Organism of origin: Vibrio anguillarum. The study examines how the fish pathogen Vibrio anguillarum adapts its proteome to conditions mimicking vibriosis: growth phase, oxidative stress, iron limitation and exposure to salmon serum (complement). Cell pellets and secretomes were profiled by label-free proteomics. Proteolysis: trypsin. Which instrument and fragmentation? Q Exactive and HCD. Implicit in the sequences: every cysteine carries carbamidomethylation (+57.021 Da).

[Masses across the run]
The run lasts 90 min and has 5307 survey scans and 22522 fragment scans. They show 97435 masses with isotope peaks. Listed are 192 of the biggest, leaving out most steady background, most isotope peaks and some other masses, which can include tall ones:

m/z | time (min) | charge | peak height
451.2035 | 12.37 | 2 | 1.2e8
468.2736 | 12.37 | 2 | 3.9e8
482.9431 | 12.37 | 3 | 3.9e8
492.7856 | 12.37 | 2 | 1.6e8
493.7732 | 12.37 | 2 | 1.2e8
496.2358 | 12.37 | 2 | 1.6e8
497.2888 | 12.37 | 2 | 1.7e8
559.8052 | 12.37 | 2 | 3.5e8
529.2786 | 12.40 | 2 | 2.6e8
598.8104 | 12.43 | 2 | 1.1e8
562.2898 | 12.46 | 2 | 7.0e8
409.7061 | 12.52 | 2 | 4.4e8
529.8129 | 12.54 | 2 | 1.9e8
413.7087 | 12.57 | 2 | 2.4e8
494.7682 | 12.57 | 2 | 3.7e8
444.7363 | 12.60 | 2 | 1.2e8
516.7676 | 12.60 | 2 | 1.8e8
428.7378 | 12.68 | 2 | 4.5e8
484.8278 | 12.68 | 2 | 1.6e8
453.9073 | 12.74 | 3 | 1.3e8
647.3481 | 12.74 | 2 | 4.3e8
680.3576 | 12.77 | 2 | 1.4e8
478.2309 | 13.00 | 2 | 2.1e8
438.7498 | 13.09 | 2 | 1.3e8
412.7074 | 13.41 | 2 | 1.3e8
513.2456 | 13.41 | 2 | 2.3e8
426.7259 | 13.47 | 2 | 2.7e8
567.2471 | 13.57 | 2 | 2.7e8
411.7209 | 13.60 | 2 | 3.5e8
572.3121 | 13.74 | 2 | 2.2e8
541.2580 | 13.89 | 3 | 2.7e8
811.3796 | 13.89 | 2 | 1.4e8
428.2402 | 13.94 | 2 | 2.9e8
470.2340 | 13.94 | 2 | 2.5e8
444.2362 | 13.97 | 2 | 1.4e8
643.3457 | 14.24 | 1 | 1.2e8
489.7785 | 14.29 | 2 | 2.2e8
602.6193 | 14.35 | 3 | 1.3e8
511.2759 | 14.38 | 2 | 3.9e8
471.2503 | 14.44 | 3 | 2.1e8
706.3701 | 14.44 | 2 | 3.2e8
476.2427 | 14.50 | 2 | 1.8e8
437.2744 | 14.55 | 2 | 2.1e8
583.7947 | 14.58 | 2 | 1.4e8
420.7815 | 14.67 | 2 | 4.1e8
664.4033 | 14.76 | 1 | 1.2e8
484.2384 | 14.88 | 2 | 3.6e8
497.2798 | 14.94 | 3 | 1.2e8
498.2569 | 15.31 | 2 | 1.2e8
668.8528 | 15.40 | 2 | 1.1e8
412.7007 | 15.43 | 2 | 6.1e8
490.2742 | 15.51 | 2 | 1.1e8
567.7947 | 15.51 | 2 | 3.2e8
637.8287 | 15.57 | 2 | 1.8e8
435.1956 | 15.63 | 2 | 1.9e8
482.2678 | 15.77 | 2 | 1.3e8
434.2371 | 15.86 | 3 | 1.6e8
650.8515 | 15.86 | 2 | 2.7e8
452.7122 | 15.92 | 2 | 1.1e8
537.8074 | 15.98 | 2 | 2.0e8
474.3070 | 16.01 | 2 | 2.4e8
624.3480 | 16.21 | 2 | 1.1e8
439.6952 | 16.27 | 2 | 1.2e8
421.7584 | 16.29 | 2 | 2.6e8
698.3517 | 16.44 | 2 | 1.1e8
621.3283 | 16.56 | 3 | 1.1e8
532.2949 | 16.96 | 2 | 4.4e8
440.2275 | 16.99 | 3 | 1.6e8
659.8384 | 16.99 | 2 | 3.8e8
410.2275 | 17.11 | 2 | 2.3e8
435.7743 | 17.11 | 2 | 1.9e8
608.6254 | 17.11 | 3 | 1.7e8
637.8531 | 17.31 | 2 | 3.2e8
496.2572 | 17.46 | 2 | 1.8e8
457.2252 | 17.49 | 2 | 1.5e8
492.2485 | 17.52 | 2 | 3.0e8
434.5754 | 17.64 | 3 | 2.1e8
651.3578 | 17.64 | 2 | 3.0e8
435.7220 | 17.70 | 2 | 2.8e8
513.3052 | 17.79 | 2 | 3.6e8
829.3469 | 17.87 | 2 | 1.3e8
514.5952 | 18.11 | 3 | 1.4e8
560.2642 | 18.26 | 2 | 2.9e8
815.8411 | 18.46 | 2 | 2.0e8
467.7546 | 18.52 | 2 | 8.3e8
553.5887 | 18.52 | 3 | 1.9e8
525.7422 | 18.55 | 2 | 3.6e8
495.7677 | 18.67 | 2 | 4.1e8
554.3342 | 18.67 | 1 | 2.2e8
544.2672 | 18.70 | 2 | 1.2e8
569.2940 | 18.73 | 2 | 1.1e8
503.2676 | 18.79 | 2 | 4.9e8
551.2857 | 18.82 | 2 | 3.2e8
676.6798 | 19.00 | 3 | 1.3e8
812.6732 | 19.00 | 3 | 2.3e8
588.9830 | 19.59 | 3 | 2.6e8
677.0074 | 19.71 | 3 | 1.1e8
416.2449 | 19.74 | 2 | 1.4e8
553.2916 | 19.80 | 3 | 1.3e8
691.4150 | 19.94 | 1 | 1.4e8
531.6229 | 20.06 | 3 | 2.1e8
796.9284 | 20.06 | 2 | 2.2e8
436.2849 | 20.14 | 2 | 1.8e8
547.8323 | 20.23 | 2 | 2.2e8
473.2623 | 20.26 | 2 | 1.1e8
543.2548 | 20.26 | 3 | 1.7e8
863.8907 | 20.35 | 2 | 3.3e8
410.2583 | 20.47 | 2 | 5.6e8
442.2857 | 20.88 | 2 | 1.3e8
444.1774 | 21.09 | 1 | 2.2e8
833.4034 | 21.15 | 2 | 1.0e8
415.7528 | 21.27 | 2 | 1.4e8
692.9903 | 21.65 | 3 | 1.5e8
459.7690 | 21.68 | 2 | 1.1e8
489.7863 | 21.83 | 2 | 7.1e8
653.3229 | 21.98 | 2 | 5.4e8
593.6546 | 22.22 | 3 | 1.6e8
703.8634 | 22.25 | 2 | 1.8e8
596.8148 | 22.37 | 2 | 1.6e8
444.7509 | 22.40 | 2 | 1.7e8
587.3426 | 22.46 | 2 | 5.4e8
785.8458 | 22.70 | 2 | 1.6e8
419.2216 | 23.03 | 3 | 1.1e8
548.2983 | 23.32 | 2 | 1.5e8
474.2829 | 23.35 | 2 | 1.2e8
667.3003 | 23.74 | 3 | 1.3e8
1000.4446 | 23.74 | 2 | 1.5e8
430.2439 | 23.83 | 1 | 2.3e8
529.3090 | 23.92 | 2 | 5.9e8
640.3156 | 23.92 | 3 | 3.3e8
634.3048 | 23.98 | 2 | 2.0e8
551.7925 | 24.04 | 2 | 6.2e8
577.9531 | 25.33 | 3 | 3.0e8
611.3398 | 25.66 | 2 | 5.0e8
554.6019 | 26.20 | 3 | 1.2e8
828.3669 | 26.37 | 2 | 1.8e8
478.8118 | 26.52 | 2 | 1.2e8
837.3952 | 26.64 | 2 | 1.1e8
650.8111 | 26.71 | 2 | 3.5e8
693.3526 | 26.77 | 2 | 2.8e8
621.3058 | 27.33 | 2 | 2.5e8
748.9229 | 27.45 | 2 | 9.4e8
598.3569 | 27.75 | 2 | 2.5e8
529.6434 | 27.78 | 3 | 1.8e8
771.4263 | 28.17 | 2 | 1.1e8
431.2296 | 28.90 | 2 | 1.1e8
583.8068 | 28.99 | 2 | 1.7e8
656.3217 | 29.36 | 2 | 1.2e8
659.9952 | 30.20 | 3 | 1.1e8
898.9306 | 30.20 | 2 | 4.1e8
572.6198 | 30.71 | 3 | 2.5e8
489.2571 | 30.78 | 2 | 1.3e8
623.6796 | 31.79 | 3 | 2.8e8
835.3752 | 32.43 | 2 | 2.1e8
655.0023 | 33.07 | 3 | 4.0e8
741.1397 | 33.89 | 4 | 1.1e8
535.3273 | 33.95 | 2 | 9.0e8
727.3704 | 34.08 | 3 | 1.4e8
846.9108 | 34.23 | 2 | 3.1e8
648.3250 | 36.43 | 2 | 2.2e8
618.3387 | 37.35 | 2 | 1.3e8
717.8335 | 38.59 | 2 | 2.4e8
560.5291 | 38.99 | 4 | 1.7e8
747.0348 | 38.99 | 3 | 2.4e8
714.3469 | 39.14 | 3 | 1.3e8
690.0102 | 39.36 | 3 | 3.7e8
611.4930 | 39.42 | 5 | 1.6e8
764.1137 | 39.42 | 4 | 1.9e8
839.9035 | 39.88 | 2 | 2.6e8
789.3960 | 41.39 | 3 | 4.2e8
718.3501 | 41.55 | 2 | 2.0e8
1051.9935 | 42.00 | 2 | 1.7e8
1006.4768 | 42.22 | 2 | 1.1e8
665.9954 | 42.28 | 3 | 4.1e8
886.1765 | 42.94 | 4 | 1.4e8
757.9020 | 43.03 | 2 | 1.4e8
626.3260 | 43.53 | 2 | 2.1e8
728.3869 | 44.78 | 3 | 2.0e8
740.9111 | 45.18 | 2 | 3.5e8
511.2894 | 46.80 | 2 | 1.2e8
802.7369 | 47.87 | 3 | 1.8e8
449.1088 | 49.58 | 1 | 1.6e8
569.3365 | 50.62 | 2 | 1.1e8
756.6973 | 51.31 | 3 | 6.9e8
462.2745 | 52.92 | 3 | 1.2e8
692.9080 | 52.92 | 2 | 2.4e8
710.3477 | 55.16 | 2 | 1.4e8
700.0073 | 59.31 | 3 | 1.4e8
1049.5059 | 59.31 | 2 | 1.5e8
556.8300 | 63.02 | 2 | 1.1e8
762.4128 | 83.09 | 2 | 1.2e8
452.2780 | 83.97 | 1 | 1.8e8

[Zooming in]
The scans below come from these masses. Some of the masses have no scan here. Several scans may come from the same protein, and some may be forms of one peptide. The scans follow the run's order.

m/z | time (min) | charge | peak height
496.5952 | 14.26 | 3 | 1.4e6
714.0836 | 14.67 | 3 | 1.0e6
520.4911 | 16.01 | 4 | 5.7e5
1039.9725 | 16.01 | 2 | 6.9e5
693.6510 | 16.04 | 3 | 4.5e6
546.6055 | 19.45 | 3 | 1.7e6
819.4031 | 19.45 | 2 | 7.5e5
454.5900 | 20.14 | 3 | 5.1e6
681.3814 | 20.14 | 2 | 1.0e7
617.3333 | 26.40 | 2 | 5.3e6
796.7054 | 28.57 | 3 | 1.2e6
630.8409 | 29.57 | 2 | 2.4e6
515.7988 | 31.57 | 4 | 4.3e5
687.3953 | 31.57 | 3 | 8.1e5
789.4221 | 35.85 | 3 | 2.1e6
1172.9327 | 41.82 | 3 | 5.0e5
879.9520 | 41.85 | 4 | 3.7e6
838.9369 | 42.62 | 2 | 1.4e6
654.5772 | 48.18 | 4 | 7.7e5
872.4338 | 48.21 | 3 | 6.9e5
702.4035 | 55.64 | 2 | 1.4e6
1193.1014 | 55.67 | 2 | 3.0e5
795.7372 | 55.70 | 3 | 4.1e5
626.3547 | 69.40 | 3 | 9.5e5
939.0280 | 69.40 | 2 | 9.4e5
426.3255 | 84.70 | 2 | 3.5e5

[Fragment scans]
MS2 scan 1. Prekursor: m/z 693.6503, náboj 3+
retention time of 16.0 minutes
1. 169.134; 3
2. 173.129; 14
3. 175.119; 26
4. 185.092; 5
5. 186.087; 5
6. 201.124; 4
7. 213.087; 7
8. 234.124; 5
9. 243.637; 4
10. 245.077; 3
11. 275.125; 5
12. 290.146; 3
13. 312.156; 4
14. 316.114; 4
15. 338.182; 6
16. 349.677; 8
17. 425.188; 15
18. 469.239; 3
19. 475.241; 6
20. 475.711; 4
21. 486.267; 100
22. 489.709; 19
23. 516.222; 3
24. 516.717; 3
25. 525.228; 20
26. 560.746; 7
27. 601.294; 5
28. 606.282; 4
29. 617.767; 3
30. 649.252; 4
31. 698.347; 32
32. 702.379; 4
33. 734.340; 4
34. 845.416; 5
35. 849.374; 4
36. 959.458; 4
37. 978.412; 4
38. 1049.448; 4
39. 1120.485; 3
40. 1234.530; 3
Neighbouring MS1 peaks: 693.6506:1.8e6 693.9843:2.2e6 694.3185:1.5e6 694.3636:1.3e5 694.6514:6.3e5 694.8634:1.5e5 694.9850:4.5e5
ID: TVHHMQDEAANFPDPVDR
Confidence: 99%
Runners-up: none in contention
Assigned peaks: 173.129 is a2 | 175.119 is y1 | 185.092 is internal PD-CO | 186.087 is internal AN | 201.124 is b2 | 213.087 is internal PD | 243.637 is y4(2+) | 245.077 is internal DE | 275.125 is internal HH | 290.146 is y2 | 312.156 is internal DPV | 316.114 is internal DEA | 338.182 is b3 | 349.677 is y6(2+) | 425.188 is b7(2+) | 469.239 is y4-NH3 | 475.241 is b4 | 486.267 is y4 | 489.709 is b8(2+) | 516.222 is b9-H2O(2+) | 516.717 is b9-NH3(2+) | 525.228 is b9(2+) | 560.746 is b10(2+) | 601.294 is y5 | 606.282 is b5 | 617.767 is b11(2+) | 698.347 is y6 | 734.340 is b6 | 845.416 is y7 | 849.374 is b7 | 959.458 is y8 | 978.412 is b8 | 1049.448 is b9 | 1120.485 is b10 | 1234.530 is b11

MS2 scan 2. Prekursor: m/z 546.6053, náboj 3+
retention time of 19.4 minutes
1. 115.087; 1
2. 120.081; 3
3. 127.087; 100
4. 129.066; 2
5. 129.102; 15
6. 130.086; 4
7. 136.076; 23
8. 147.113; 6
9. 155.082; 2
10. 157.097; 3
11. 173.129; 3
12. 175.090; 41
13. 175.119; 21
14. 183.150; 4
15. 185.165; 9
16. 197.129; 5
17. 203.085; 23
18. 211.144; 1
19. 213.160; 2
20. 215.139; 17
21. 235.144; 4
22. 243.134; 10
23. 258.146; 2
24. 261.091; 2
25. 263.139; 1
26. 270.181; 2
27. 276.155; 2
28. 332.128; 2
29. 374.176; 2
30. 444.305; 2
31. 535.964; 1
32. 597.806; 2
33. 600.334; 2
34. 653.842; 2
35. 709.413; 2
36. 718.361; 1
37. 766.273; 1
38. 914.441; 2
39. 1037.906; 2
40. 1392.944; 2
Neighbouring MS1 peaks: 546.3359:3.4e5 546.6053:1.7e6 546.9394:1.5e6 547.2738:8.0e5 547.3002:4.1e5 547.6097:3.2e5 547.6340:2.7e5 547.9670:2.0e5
ID: AMEIVYDEQDLRR
Confidence: 90%
Runners-up: none in contention
Assigned peaks: 136.076 is imm(Y) | 175.090 is a2 | 175.119 is y1 | 203.085 is b2 | 332.128 is b3 | 374.176 is internal MEI | 444.305 is y3 | 653.842 is y10(2+) | 718.361 is y11(2+) | 914.441 is y7-NH3

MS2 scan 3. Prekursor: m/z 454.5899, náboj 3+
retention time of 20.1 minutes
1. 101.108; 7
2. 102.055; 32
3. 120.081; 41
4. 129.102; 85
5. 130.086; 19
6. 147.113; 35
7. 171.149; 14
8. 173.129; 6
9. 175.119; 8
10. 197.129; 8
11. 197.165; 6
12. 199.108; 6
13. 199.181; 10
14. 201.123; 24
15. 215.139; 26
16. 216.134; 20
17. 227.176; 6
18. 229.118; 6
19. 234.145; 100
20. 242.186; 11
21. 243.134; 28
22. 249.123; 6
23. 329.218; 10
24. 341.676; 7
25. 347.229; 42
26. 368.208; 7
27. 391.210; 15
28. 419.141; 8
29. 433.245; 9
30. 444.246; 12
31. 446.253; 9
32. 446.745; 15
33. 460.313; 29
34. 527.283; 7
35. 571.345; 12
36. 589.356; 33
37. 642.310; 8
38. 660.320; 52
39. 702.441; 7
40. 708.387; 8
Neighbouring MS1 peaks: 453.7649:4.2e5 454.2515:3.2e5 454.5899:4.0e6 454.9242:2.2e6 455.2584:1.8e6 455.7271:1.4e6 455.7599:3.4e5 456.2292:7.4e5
ID: KLSDTDIEILSK
Confidence: 99%
Runners-up: none in contention
Assigned peaks: 101.108 is a1 | 102.055 is imm(E) | 129.102 is y1-H2O | 130.086 is y1-NH3 | 147.113 is y1 | 173.129 is internal LS-CO | 199.181 is internal IL-CO | 201.123 is internal LS | 215.139 is internal IE-CO | 216.134 is y2-H2O | 227.176 is internal IL | 229.118 is internal DI | 234.145 is y2 | 242.186 is b2 | 243.134 is internal IE | 329.218 is b3 | 347.229 is y3 | 419.141 is internal SDTD | 444.246 is b4 | 460.313 is y4 | 527.283 is b5-H2O | 571.345 is y5-H2O | 589.356 is y5 | 642.310 is b6-H2O | 660.320 is b6 | 702.441 is y6

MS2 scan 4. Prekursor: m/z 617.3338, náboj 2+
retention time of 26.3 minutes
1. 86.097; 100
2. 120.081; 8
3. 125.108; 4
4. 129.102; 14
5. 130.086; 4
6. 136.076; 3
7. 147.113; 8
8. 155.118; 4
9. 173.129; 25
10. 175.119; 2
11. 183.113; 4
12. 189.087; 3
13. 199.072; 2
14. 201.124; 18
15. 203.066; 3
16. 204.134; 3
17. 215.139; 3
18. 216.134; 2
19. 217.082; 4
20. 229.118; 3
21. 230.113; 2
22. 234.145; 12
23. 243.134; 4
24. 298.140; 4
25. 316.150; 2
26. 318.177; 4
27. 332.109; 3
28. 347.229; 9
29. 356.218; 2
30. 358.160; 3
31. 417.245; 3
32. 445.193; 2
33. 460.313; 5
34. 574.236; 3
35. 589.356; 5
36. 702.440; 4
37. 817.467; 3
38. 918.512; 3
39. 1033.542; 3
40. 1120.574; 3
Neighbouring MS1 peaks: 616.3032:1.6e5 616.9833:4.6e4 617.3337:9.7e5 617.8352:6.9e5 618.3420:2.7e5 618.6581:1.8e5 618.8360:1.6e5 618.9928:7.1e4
Against scan 3, the neutral mass is about 128.09 Da lighter. The peaks in common include scan 3's y1, y2, y3, y4, y5 and y6. Shifted by that mass: scan 3's b3 to 201.124 (b2 here), b4 to 316.150 (b3 here).
ID: LSDTDIEILSK
Confidence: 99%
Runners-up: none in contention
Assigned peaks: 86.097 is imm(L/I) | 129.102 is y1-H2O | 130.086 is y1-NH3 | 147.113 is y1 | 173.129 is a2 | 183.113 is b2-H2O | 189.087 is internal DT-CO | 199.072 is internal DT-H2O | 201.124 is b2 | 203.066 is internal SD | 215.139 is internal IE-CO | 216.134 is y2-H2O | 217.082 is internal DT | 229.118 is internal DI | 234.145 is y2 | 243.134 is internal IE | 298.140 is b3-H2O | 316.150 is b3 | 332.109 is internal DTD | 347.229 is y3 | 356.218 is internal IEI | 358.160 is internal DIE | 445.193 is internal DTDI | 460.313 is y4 | 589.356 is y5 | 702.440 is y6 | 817.467 is y7 | 918.512 is y8 | 1033.542 is y9 | 1120.574 is y10

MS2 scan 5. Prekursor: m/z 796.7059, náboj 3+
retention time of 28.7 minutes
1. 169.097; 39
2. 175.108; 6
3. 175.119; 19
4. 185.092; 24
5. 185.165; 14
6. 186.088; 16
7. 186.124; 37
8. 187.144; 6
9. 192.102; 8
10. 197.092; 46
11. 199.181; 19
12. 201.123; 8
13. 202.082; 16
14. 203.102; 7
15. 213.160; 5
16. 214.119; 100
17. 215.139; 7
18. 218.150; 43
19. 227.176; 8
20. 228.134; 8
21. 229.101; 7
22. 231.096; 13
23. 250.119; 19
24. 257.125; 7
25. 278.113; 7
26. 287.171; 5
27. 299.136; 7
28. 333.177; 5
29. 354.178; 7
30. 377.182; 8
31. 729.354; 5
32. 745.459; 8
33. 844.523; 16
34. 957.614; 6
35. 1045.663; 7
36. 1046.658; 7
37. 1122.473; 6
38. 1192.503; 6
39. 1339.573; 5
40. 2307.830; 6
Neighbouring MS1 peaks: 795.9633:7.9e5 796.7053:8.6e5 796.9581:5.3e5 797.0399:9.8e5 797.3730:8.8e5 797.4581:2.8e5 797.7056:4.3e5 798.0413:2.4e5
ID: VNYTTTLNAAFATCMSHTADAK
Confidence: 90%
Runners-up: none in contention
Assigned peaks: 175.108 is internal TT-CO | 185.092 is internal TT-H2O | 186.088 is internal NA | 186.124 is a2 | 187.144 is internal TL-CO | 197.092 is b2-NH3 | 201.123 is y2-NH3 | 203.102 is internal TT | 214.119 is b2 | 215.139 is internal TL | 218.150 is y2 | 228.134 is internal LN | 250.119 is internal NY-CO | 257.125 is internal NAA | 278.113 is internal NY | 333.177 is y3 | 377.182 is b3 | 729.354 is y7 | 1192.503 is y11 | 1339.573 is y12
Likely interfering peptide: TGKYDAIVSLGTVIR (2+, m/z 796.95): 175.119 is y1 | 287.171 is b3 | 745.459 is y7 | 844.523 is y8 | 957.614 is y9

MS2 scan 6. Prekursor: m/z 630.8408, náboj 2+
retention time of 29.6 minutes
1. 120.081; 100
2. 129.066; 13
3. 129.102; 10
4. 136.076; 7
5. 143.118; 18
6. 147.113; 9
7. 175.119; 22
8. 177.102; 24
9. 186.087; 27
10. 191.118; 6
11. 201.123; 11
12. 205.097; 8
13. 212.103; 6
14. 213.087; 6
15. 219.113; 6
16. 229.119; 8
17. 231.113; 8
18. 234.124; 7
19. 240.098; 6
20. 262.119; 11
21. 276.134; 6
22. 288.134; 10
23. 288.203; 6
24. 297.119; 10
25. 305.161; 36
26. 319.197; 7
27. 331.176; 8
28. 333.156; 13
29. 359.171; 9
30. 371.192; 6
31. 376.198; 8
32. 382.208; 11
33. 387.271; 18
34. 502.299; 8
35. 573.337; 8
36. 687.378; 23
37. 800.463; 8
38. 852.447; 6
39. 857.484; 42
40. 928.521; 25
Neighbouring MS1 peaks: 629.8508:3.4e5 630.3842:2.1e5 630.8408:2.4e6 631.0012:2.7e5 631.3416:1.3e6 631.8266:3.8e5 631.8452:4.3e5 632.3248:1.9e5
ID: AGGFAGLNADVLR
Confidence: 99%
Runners-up: none in contention
Assigned peaks: 120.081 is imm(F) | 129.066 is b2 | 175.119 is y1 | 177.102 is internal GF-CO | 186.087 is b3 | 191.118 is internal FA-CO | 205.097 is internal GF | 219.113 is internal FA | 262.119 is internal GGF | 276.134 is internal GFA | 288.203 is y2 | 305.161 is a4 | 333.156 is b4 | 387.271 is y3 | 502.299 is y4 | 573.337 is y5 | 687.378 is y6 | 800.463 is y7 | 857.484 is y8 | 928.521 is y9

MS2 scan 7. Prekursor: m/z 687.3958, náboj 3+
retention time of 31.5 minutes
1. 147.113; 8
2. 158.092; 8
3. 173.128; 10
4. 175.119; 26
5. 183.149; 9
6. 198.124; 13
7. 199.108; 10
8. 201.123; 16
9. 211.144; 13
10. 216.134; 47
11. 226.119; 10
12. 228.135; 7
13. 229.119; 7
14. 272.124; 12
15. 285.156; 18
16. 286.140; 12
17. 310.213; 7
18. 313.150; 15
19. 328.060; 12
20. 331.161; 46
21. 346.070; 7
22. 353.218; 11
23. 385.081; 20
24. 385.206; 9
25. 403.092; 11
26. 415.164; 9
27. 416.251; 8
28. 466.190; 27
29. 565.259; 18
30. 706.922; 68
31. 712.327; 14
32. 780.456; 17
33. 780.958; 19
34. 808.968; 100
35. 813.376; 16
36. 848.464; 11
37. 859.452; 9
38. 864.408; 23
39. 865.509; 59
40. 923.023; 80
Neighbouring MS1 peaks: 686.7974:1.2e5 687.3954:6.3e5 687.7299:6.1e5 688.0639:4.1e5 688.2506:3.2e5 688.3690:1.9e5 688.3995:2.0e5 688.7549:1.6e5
ID: SKDIGFPLVVRPSYVLGGR
Confidence: 90%
Runners-up: none in contention
Assigned peaks: 158.092 is y1-NH3 | 175.119 is y1 | 183.149 is internal PL-CO | 198.124 is b2-H2O | 199.108 is b2-NH3 | 201.123 is internal DI-CO | 211.144 is internal PL | 216.134 is b2 | 228.135 is internal LGG | 229.119 is internal DI | 286.140 is internal DIG | 310.213 is internal PLV | 313.150 is b3-H2O | 331.161 is b3 | 706.922 is y13(2+) | 780.456 is y14(2+) | 780.958 is y14(2+) isotope | 808.968 is y15(2+) | 848.464 is y8 | 865.509 is y16(2+) | 923.023 is y17(2+)

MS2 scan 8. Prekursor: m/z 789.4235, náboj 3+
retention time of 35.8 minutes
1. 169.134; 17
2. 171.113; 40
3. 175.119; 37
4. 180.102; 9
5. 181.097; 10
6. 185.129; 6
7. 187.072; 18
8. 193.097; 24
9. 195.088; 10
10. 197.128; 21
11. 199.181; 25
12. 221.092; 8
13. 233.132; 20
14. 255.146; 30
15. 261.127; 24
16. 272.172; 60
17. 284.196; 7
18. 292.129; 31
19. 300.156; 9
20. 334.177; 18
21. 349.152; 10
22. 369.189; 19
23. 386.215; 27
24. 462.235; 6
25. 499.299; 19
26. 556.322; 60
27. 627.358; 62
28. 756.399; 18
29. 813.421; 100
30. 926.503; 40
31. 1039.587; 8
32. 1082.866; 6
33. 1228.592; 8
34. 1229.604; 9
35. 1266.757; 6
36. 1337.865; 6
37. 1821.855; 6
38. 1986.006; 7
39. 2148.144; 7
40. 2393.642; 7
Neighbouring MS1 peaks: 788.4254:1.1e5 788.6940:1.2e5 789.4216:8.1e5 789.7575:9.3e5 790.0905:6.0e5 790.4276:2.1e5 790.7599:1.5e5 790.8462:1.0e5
ID: LGYQLDATHGTAVILGEAGINPR
Confidence: 99%
Runners-up: none in contention
Assigned peaks: 171.113 is b2 | 175.119 is y1 | 187.072 is internal DA | 193.097 is internal GY-CO | 195.088 is internal HG | 221.092 is internal GY | 255.146 is y2-NH3 | 272.172 is y2 | 284.196 is internal AVI | 292.129 is internal YQ | 300.156 is internal LDA | 334.177 is b3 | 349.152 is internal GYQ | 369.189 is y3-NH3 | 386.215 is y3 | 462.235 is b4 | 499.299 is y4 | 556.322 is y5 | 627.358 is y6 | 756.399 is y7 | 813.421 is y8 | 926.503 is y9 | 1039.587 is y10 | 1228.592 is b12 | 1229.604 is b12 isotope

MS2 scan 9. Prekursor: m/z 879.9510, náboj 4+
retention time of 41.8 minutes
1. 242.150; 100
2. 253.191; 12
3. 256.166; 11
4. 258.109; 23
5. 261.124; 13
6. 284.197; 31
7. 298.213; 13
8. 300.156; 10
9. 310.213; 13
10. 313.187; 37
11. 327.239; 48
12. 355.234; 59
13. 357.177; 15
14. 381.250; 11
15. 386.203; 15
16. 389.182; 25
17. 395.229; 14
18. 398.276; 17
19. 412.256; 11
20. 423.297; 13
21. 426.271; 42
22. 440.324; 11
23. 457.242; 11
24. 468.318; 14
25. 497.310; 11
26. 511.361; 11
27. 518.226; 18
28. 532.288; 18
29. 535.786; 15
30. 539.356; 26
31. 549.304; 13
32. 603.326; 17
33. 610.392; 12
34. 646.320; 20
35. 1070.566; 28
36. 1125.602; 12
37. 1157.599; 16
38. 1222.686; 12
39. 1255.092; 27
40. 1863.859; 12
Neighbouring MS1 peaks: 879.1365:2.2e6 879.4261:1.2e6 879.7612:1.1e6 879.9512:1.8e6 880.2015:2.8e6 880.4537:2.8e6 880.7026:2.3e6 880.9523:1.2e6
ID: AIGILAIAGVEPYQEKPGEEYMSPEQIAHFTK
Confidence: 90%
Runners-up: none in contention
Assigned peaks: 242.150 is b3 | 256.166 is internal AIA | 258.109 is internal QE | 261.124 is internal PY | 284.197 is internal IGI | 298.213 is internal ILA | 313.187 is internal QIA | 327.239 is a4 | 355.234 is b4 | 357.177 is internal AGVE | 386.203 is internal QEK | 389.182 is internal PYQ | 395.229 is y3 | 440.324 is a5 | 468.318 is b5 | 511.361 is a6 | 518.226 is internal EPYQ | 532.288 is y4 | 535.786 is y9(2+) | 539.356 is b6 | 603.326 is y5 | 646.320 is internal PYQEK | 1070.566 is y9 | 1157.599 is y10 | 1255.092 is y21(2+) | 1863.859 is y16

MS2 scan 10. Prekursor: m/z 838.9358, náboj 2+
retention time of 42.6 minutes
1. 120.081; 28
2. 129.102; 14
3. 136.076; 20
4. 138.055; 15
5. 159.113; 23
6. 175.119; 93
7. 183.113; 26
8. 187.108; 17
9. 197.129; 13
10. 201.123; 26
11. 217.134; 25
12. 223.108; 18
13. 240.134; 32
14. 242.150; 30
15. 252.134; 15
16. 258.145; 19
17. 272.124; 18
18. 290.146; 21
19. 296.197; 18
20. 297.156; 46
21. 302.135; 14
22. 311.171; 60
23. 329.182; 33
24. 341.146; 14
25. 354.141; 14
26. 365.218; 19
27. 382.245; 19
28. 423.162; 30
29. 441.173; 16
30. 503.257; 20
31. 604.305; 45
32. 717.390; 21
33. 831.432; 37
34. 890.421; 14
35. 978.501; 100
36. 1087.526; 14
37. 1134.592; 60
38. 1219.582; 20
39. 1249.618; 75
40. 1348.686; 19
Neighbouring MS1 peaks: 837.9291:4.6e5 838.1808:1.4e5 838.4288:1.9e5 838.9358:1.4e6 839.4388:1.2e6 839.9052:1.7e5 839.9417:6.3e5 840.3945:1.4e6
ID: AGLSVDGVFNLTNVDR
Confidence: 99%
Runners-up: none in contention
Assigned peaks: 120.081 is imm(F) | 159.113 is internal SV-CO | 175.119 is y1 | 183.113 is internal LS-H2O | 187.108 is internal SV | 201.123 is internal LS | 240.134 is internal GLS-H2O | 242.150 is b3 | 258.145 is internal GLS | 272.124 is internal VDG | 290.146 is y2 | 302.135 is internal SVD | 311.171 is b4-H2O | 329.182 is b4 | 503.257 is y4 | 604.305 is y5 | 717.390 is y6 | 831.432 is y7 | 978.501 is y8 | 1134.592 is y10 | 1249.618 is y11 | 1348.686 is y12

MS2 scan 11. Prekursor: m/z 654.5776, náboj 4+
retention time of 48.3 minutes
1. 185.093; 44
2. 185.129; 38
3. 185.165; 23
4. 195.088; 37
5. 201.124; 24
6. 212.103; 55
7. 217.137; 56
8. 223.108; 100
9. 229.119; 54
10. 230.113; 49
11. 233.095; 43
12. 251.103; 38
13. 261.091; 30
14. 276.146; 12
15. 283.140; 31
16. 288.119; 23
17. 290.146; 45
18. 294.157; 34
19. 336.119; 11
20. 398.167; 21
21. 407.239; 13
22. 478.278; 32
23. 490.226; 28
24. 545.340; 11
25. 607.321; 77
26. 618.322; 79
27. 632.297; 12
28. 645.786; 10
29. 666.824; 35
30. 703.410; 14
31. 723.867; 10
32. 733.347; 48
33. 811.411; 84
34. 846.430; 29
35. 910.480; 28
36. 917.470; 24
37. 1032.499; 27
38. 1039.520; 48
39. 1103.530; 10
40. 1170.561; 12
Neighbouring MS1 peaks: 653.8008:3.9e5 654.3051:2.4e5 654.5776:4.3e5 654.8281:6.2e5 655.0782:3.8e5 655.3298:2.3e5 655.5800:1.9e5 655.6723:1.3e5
ID: HGVLAEFGVEMIGATADAIDKAEDR
Confidence: 99%
Runners-up: none in contention
Assigned peaks: 185.129 is internal LA | 195.088 is b2 | 201.124 is internal VE-CO | 212.103 is internal GAT-H2O | 229.119 is internal VE | 230.113 is internal GAT | 233.095 is internal EM-CO | 261.091 is internal EM | 276.146 is b3-H2O | 288.119 is internal TAD | 290.146 is y2 | 294.157 is b3 | 407.239 is b4 | 478.278 is b5 | 490.226 is y4 | 607.321 is b6 | 618.322 is y5 | 666.824 is y13(2+) | 733.347 is y6 | 811.411 is b8 | 846.430 is y7 | 910.480 is b9 | 917.470 is y8 | 1032.499 is y9 | 1039.520 is b10 | 1103.530 is y10 | 1170.561 is b11

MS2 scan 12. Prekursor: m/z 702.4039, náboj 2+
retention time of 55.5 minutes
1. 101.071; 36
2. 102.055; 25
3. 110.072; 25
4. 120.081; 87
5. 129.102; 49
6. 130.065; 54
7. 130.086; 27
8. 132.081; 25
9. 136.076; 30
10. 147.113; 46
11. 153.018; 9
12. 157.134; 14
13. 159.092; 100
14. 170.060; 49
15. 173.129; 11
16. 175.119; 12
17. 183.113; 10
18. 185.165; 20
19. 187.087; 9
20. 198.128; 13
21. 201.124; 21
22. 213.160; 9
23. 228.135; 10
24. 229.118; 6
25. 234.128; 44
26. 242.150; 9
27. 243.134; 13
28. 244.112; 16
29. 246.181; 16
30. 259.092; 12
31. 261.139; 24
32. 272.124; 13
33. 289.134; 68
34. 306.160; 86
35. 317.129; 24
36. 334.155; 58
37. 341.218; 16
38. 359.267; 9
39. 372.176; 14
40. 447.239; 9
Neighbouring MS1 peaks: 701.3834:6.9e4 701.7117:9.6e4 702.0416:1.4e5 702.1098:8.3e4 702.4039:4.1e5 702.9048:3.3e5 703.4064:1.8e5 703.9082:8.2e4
ID: WFLVQIEELVK
Confidence: 99%
Runners-up: none in contention
Assigned peaks: 101.071 is imm(Q) | 102.055 is imm(E) | 120.081 is imm(F) | 129.102 is y1-H2O | 130.086 is y1-NH3 | 147.113 is y1 | 159.092 is imm(W) | 246.181 is y2 | 306.160 is a2 | 334.155 is b2 | 341.218 is internal LVQ | 359.267 is y3 | 372.176 is internal IEE | 447.239 is b3

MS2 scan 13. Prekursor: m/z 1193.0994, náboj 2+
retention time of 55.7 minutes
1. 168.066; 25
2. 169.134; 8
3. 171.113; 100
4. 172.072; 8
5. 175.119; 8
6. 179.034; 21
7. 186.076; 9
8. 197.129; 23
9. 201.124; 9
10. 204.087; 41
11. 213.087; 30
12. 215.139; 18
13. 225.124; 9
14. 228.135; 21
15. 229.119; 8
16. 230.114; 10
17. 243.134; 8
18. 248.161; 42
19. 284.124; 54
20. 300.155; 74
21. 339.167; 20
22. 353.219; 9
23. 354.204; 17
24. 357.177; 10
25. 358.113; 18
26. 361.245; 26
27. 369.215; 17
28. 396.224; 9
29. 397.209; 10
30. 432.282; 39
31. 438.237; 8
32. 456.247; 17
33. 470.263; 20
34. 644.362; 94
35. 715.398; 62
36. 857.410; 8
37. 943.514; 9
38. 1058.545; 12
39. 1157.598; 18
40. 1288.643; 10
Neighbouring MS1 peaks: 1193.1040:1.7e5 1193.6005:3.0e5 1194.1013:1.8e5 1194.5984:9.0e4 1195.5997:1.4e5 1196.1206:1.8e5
ID: GLEIGVNGLDEMVDLDAPDALTK
Confidence: 99%
Runners-up: none in contention
Assigned peaks: 171.113 is b2 | 172.072 is internal NG | 197.129 is internal LT-H2O | 201.124 is internal LD-CO | 213.087 is internal PD | 215.139 is internal LT | 225.124 is internal LE-H2O | 229.119 is internal LD | 243.134 is internal LE | 248.161 is y2 | 284.124 is internal DAP | 300.155 is b3 | 361.245 is y3 | 397.209 is internal LDAP | 432.282 is y4 | 470.263 is b5 | 644.362 is y6 | 715.398 is y7 | 943.514 is y9 | 1058.545 is y10 | 1157.598 is y11 | 1288.643 is y12

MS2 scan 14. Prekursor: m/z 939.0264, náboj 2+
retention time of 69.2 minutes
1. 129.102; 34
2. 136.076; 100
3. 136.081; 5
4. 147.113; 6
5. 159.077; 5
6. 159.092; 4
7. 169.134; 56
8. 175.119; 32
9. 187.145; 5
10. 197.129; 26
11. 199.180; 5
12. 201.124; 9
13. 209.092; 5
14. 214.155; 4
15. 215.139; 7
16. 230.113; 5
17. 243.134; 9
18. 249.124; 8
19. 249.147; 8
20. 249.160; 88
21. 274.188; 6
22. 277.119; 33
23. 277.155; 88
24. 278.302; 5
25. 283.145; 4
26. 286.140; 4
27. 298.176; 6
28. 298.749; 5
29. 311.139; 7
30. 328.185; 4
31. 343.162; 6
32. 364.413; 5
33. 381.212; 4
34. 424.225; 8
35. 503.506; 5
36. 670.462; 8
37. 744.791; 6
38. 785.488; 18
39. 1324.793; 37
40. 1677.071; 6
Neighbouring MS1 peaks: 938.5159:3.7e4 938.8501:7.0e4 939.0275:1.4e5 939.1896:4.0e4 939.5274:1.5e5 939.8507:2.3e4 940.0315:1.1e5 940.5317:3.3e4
ID: LYFEPVTLEDVLAIVR
Confidence: 90%
Runners-up: none in contention
Assigned peaks: 136.076 is imm(Y) | 169.134 is internal PV-CO | 175.119 is y1 | 187.145 is internal TL-CO | 197.129 is internal PV | 201.124 is internal VT | 215.139 is internal TL | 243.134 is internal LE | 249.124 is internal FE-CO | 249.160 is a2 | 274.188 is y2 | 277.119 is internal FE | 277.155 is b2 | 283.145 is internal YF-CO | 298.176 is internal PVT | 311.139 is internal YF | 328.185 is internal DVL | 424.225 is b3 | 670.462 is y6 | 785.488 is y7 | 1324.793 is y12

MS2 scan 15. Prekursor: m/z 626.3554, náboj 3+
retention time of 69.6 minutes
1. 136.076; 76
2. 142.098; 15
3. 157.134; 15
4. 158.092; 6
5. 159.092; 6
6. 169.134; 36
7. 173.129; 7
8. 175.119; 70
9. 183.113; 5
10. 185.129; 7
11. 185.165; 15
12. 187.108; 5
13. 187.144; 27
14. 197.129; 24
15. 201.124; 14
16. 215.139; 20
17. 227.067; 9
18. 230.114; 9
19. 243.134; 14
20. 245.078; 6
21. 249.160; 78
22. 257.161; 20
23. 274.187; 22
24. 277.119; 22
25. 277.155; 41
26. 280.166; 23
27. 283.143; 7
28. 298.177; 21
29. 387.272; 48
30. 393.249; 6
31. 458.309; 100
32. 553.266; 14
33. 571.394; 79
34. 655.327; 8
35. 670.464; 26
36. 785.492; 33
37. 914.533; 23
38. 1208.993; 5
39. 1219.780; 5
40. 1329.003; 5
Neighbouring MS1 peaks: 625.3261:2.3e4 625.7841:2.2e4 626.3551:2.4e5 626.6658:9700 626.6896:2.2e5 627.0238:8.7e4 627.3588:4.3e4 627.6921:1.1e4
The same neutral mass as scan 14, at another charge and at about the same time. Recurring here: that scan's b2, y1, y2, y6 and y7.
ID: LYFEPVTLEDVLAIVR
Confidence: 99%
Runners-up: none in contention
Assigned peaks: 136.076 is imm(Y) | 157.134 is internal LA-CO | 158.092 is y1-NH3 | 169.134 is internal PV-CO | 173.129 is internal VT-CO | 175.119 is y1 | 183.113 is internal VT-H2O | 185.129 is internal LA | 187.144 is internal TL-CO | 197.129 is internal PV | 201.124 is internal VT | 215.139 is internal TL | 227.067 is internal ED-H2O | 243.134 is internal LE | 245.078 is internal ED | 249.160 is a2 | 257.161 is y2-NH3 | 274.187 is y2 | 277.119 is internal FE | 277.155 is b2 | 280.166 is internal PVT-H2O | 298.177 is internal PVT | 387.272 is y3 | 393.249 is y7(2+) | 458.309 is y4 | 553.266 is b4 | 571.394 is y5 | 655.327 is internal PVTLED | 670.464 is y6 | 785.492 is y7 | 914.533 is y8

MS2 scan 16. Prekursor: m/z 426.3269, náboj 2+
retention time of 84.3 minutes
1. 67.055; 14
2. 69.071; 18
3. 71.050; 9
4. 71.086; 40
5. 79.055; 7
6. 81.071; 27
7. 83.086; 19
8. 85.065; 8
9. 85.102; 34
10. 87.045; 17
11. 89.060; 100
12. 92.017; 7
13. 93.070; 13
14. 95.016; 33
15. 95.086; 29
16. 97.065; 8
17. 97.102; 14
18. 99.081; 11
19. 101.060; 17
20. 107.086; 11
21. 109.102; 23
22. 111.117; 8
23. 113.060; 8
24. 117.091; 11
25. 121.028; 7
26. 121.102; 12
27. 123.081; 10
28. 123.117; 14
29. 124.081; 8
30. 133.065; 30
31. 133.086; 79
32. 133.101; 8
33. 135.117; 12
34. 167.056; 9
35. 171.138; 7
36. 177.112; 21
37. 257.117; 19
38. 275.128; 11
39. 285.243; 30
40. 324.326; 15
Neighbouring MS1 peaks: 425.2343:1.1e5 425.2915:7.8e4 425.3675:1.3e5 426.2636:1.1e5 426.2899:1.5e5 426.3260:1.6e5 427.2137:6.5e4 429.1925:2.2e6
ID: unknown

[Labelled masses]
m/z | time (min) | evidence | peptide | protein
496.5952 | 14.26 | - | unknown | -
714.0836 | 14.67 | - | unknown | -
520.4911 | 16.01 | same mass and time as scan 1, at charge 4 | TVHHMQDEAANFPDPVDR | dksA
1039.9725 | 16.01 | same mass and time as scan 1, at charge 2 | TVHHMQDEAANFPDPVDR | dksA
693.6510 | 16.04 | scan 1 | TVHHMQDEAANFPDPVDR | dksA
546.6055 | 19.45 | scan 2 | AMEIVYDEQDLRR | carB
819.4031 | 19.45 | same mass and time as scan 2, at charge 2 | AMEIVYDEQDLRR | carB
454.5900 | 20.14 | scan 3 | KLSDTDIEILSK | Cytochrome c4 (A0A1Q1HPD0)
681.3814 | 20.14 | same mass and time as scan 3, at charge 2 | KLSDTDIEILSK | Cytochrome c4 (A0A1Q1HPD0)
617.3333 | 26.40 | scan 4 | LSDTDIEILSK | Cytochrome c4 (A0A1Q1HPD0)
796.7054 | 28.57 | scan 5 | VNYTTTLNAAFATCMSHTADAK | carB
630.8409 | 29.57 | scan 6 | AGGFAGLNADVLR | carB
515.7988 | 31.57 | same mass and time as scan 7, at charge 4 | SKDIGFPLVVRPSYVLGGR | carB
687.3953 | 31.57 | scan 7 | SKDIGFPLVVRPSYVLGGR | carB
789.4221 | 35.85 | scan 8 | LGYQLDATHGTAVILGEAGINPR | carB
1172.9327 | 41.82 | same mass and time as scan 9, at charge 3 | AIGILAIAGVEPYQEKPGEEYMSPEQIAHFTK | dksA
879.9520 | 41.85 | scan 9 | AIGILAIAGVEPYQEKPGEEYMSPEQIAHFTK | dksA
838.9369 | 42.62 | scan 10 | AGLSVDGVFNLTNVDR | carB
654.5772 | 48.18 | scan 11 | HGVLAEFGVEMIGATADAIDKAEDR | carB
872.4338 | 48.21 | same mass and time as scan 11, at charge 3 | HGVLAEFGVEMIGATADAIDKAEDR | carB
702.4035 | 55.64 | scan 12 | WFLVQIEELVK | carB
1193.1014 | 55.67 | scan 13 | GLEIGVNGLDEMVDLDAPDALTK | carB
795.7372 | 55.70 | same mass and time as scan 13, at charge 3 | GLEIGVNGLDEMVDLDAPDALTK | carB
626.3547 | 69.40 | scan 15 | LYFEPVTLEDVLAIVR | carB
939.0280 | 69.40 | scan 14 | LYFEPVTLEDVLAIVR | carB
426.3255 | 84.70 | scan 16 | unknown | -

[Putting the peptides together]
- Scans 1 and 9: 2 peptides of RNA polymerase-binding transcription factor DksA (dksA, A0A191W1M0). These scans cover residues 8-39 and 55-72 of its 148 residues.
- Scans 2, 5, 6, 7, 8, 10, 11, 12, 13, 14 and 15: 10 peptides of Carbamoyl phosphate synthase large chain (carB, A0AAW4AVH4). These scans cover residues 105-129, 401-423, 445-471, 478-490, 615-630, 704-735, 966-988 and 1037-1058 of its 1076 residues.
- Scans 3 and 4: 2 peptides of Cytochrome c4 (DYL72_07135, A0A1Q1HPD0). These scans cover residues 188-199 of its 205 residues.